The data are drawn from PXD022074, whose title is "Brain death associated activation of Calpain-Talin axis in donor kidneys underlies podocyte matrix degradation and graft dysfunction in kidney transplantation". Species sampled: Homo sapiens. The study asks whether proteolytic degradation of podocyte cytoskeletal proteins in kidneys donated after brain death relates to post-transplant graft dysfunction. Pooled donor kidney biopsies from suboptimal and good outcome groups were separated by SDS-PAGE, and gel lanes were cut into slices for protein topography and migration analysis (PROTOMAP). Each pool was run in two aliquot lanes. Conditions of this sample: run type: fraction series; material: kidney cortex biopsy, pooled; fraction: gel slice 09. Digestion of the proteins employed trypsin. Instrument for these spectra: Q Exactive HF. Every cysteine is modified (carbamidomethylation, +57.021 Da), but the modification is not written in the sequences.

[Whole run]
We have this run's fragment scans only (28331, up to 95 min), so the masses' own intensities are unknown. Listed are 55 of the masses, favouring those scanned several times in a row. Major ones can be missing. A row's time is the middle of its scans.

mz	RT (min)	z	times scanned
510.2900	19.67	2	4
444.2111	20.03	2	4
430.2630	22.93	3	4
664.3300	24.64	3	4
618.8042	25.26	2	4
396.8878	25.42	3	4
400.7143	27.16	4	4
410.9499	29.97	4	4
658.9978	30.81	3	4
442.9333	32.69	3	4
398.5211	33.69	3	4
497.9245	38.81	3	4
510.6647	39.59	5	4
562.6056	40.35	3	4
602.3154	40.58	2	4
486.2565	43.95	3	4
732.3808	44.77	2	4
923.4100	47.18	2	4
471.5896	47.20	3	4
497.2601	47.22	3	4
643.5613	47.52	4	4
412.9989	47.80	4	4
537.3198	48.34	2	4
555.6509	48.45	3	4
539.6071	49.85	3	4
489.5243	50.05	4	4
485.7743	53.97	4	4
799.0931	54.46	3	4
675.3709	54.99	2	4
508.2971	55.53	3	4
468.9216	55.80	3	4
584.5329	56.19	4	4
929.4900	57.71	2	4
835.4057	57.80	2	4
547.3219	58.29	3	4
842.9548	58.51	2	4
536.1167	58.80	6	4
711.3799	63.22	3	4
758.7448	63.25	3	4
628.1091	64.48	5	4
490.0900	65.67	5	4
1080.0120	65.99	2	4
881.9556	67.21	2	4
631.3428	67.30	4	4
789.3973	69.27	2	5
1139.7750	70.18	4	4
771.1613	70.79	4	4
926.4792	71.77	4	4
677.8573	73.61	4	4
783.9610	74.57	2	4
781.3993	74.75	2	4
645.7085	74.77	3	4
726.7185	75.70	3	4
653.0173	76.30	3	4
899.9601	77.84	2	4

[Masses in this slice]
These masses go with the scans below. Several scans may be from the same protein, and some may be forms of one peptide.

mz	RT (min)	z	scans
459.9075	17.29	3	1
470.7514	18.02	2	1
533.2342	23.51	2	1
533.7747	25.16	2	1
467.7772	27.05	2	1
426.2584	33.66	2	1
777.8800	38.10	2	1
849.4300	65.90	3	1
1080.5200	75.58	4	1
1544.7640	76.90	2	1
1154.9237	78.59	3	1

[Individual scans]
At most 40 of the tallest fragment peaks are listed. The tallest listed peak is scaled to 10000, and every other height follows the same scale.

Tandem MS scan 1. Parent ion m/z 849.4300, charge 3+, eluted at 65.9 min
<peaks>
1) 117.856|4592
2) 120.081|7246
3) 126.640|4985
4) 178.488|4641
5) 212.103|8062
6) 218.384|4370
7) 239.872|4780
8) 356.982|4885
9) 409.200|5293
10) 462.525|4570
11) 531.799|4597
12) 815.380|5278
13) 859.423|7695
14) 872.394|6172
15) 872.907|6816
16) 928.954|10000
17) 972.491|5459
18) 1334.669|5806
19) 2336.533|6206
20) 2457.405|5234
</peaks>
Peak assignments: y7 859.423, y8 972.491, y15++ 815.380, y16++ 872.394, y17++ 928.954, b3-H2O 212.103, F immonium 120.081
Sequence: GTAFVTLLNGEQ[Deamidated]AEAAINAFHQSR [outside chance, 35%]; GTAFVTLLN[Deamidated]GEQAEAAINAFHQSR [outside chance, 15%]; anything else [uncertain, 50%]

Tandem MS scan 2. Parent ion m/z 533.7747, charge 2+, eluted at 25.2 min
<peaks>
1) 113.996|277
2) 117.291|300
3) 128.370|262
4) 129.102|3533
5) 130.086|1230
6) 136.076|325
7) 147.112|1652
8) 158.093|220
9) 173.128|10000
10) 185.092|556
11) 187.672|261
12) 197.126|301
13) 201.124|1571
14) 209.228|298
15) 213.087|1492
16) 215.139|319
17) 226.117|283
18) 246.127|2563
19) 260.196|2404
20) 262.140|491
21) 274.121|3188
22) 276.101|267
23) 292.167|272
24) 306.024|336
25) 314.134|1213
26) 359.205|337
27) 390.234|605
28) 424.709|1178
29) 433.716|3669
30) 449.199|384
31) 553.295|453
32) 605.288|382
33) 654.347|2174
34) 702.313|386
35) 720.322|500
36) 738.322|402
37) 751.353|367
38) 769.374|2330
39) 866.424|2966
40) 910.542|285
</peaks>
Peak assignments: y1 147.112, y2 262.140, y3 390.234, y4 553.295, y5 654.347, y6 769.374, y7 866.424, y7++ 433.716, b2 201.124, y1-H2O 129.102, y1-NH3 130.086, y6-H2O 751.353, y7-H2O++ 424.709, a2 173.128, int. PD-CO 185.092, int. PD 213.087, int. YK 292.167, int. PDT 314.134, int. PDTYKD 720.322, Y immonium 136.076
Sequence: SLPDTYKDK [secure, 99%]

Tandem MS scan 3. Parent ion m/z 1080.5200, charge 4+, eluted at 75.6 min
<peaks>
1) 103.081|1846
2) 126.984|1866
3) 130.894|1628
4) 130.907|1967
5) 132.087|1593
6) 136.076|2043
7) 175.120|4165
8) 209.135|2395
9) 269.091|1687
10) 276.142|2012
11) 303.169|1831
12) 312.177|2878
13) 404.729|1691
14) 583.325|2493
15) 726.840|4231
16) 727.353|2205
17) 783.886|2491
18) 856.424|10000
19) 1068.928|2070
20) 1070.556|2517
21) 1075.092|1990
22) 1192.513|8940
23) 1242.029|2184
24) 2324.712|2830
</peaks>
Peak assignments: y1 175.120, y2 312.177, y5 583.325, y8 856.424, y10 1070.556, y22++ 1192.513, y23++ 1242.029, b13++ 726.840, Y immonium 136.076
Sequence: ITDEEATKSSYLNIVGLVGSIDN[Deamidated]DFCGTDMTIGTDSALHR at M+2 [uncertain, 50%]; ITDEEATKSSYLNIVGLVGSIDNDFCGTDMTIGTDSALHR at M+3 [outside chance, 10%]; anything else [uncertain, 40%]

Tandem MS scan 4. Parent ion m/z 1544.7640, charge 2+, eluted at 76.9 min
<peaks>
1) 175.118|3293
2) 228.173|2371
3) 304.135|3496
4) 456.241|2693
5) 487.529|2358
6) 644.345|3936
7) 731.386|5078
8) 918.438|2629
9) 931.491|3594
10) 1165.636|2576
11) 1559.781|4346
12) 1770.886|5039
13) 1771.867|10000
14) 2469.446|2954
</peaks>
Peak assignments: y1 175.118, y6 644.345, y9 931.491, y17 1770.886, b9 918.438
Sequence: M[Oxidation]GVEAVMALLEGTPDTPACVVSLSGNQAVR [uncertain, 45%]; MGVEAVM[Oxidation]ALLEGTPDTPACVVSLSGNQAVR [outside chance, 15%]; anything else [uncertain, 40%]

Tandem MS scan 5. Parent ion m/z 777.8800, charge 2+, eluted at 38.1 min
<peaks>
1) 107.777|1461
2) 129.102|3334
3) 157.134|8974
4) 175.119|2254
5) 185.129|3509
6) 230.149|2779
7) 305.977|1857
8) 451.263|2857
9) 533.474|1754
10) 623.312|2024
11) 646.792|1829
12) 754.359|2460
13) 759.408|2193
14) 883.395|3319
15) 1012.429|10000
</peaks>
Peak assignments: y1 175.119, y3 451.263, y5 623.312, y6 754.359, y7 883.395, y8 1012.429, b2 185.129, a2 157.134, int. TK 230.149
Sequence: AIETKEEMGDYIR [secure, 99%]

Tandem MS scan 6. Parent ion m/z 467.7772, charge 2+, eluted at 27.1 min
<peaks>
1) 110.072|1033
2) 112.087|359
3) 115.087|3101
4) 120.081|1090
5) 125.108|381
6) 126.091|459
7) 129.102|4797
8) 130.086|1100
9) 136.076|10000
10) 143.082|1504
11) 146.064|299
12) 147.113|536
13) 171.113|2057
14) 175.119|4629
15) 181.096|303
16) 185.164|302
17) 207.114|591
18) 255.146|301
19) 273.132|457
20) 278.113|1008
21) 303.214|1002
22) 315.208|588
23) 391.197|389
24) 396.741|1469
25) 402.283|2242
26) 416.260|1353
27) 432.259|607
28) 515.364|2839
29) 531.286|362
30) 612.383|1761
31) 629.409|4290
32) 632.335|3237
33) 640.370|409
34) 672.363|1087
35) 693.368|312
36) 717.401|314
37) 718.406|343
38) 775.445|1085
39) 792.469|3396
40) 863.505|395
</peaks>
Peak assignments: y1 175.119, y2 303.214, y3 402.283, y4 515.364, y5 629.409, y5++ 315.208, y6 792.469, y6++ 396.741, y7 863.505, y7++ 432.259, b2 143.082, b6 632.335, y5-NH3 612.383, y6-NH3 775.445, a2 115.087, int. YN 278.113, int. YNL 391.197, R-NH3 immonium 112.087, Y immonium 136.076
Sequence: AAYNLVKR [secure, 99%]

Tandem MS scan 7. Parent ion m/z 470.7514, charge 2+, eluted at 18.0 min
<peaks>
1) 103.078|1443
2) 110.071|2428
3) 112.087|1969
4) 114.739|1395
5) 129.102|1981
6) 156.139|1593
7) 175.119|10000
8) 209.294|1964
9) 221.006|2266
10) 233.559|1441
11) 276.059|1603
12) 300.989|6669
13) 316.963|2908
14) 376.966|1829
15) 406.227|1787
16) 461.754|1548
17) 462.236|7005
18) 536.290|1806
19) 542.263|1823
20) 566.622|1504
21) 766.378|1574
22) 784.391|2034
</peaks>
Peak assignments: y1 175.119, y4 542.263, y6 784.391, b4 536.290, b6 766.378, parent-NH3++ 462.236, H immonium 110.071, R-NH3 immonium 112.087
Sequence: RLEHTER [favoured, 75%]; anything else [outside chance, 25%]

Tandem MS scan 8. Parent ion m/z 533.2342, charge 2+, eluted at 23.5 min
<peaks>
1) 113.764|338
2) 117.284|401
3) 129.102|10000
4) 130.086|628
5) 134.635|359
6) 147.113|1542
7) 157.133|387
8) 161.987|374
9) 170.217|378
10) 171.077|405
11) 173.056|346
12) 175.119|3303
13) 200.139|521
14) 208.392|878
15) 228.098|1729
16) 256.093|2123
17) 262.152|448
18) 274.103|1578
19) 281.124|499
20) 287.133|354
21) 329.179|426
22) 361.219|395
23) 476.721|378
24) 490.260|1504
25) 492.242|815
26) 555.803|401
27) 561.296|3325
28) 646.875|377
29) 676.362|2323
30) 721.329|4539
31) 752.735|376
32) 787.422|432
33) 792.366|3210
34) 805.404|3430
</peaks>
Peak assignments: y1 175.119, y2 262.152, y3 361.219, y4 490.260, y5 561.296, y6 721.329, y7 792.366, b2 173.056, b3 274.103, b3-H2O 256.093
Sequence: DGTACAEVSR [secure, 99%]

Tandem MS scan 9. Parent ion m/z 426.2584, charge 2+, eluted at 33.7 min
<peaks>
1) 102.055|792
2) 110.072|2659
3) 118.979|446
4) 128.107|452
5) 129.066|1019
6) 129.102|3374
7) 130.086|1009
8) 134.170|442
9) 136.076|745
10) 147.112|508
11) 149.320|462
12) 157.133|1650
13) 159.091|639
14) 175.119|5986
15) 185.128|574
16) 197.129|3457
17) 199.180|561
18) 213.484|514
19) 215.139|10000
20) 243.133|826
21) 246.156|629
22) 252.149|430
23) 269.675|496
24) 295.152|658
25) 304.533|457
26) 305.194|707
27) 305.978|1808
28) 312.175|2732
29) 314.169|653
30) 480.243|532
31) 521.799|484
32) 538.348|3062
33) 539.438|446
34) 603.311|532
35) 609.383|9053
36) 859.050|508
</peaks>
Peak assignments: y1 175.119, y2 312.175, y4 538.348, y4++ 269.675, y5 609.383, y5++ 305.194, b2 243.133, b3 314.169, y2-NH3 295.152, a1 102.055, a2 215.139, int. IA-CO 157.133, int. IA 185.128, H immonium 110.072
Sequence: EIAILHR [probable, 90%]

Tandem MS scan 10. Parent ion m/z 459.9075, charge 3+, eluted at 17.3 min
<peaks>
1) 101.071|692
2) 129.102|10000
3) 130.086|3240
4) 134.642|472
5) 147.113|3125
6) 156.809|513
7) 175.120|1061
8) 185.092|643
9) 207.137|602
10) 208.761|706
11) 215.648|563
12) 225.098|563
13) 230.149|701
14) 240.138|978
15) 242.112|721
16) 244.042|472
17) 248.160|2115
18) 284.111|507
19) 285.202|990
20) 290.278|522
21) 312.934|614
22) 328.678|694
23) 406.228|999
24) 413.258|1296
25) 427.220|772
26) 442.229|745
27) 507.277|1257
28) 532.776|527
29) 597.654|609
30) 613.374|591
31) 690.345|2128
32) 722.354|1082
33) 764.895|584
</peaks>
Peak assignments: y1 147.113, y2 248.160, y4 406.228, y5 507.277, y8 722.354, b2 285.202, b3 413.258, b3++ 207.137, b5++ 328.678, y1-H2O 129.102, y1-NH3 130.086, y2-H2O 230.149, b8-H2O++ 427.220, Q immonium 101.071
Sequence: RKQQDGGTTGTTK [secure, 99%]

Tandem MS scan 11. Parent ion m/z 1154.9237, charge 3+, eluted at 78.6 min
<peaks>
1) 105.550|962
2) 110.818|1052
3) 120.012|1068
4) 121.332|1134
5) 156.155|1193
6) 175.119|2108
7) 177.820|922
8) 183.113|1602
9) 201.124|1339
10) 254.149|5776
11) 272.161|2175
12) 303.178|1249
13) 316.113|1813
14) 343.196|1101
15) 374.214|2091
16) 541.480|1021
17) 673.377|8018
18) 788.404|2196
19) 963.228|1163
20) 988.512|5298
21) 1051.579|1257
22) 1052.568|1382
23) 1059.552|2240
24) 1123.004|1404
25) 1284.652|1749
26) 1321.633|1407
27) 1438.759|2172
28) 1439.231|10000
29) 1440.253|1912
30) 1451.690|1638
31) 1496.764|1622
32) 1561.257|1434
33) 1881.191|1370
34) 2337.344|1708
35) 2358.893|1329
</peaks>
Peak assignments: y1 175.119, y2 303.178, y3 374.214, y5 673.377, y6 788.404, y8 988.512, y9 1059.552, y11 1321.633, y24++ 1438.759, b2 201.124, b3 272.161, b4 343.196, b2-H2O 183.113, b3-H2O 254.149, int. AED 316.113
Sequence: LSAAEDPLVQSLRQELYVEDFASIDWLAQR [probable, 90%]

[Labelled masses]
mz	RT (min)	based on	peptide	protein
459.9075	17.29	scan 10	RKQQDGGTTGTTK	ASH2L
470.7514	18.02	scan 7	RLEHTER (uncertain)	RAVER1 (or a close relative), if the peptide is right
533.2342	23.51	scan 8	DGTACAEVSR	LSS
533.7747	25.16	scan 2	SLPDTYKDK	ASH2L
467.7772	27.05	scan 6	AAYNLVKR	PFKM
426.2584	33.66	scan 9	EIAILHR	CCDC93 (or a close relative)
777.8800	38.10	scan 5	AIETKEEMGDYIR	CCDC93
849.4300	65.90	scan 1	GTAFVTLLNGEQ[Deamidated]AEAAINAFHQSR (only a guess)	RAVER1 (or a close relative), if the peptide is right
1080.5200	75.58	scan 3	ITDEEATKSSYLNIVGLVGSIDN[Deamidated]DFCGTDMTIGTDSALHR at M+2 (uncertain)	PFKM, if the peptide is right
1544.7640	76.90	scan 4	M[Oxidation]GVEAVMALLEGTPDTPACVVSLSGNQAVR (only a guess)	PFKM, if the peptide is right
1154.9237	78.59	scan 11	LSAAEDPLVQSLRQELYVEDFASIDWLAQR	LSS

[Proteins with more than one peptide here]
- Scans 2 and 10: 2 peptides of Set1/Ash2 histone methyltransferase complex subunit ASH2 (ASH2L, Q9UBL3). These scans cover residues 300-312 and 501-509 of its 628 residues.
- Scans 5 and 9: 2 peptides of Coiled-coil domain-containing protein 93 (CCDC93, Q567U6). These scans cover residues 127-139 and 477-483 of its 631 residues. 1 of the peptides could also come from a close relative.
- Scans 8 and 11: 2 peptides of Lanosterol synthase (LSS, P48449). These scans cover residues 248-277 and 605-614 of its 732 residues.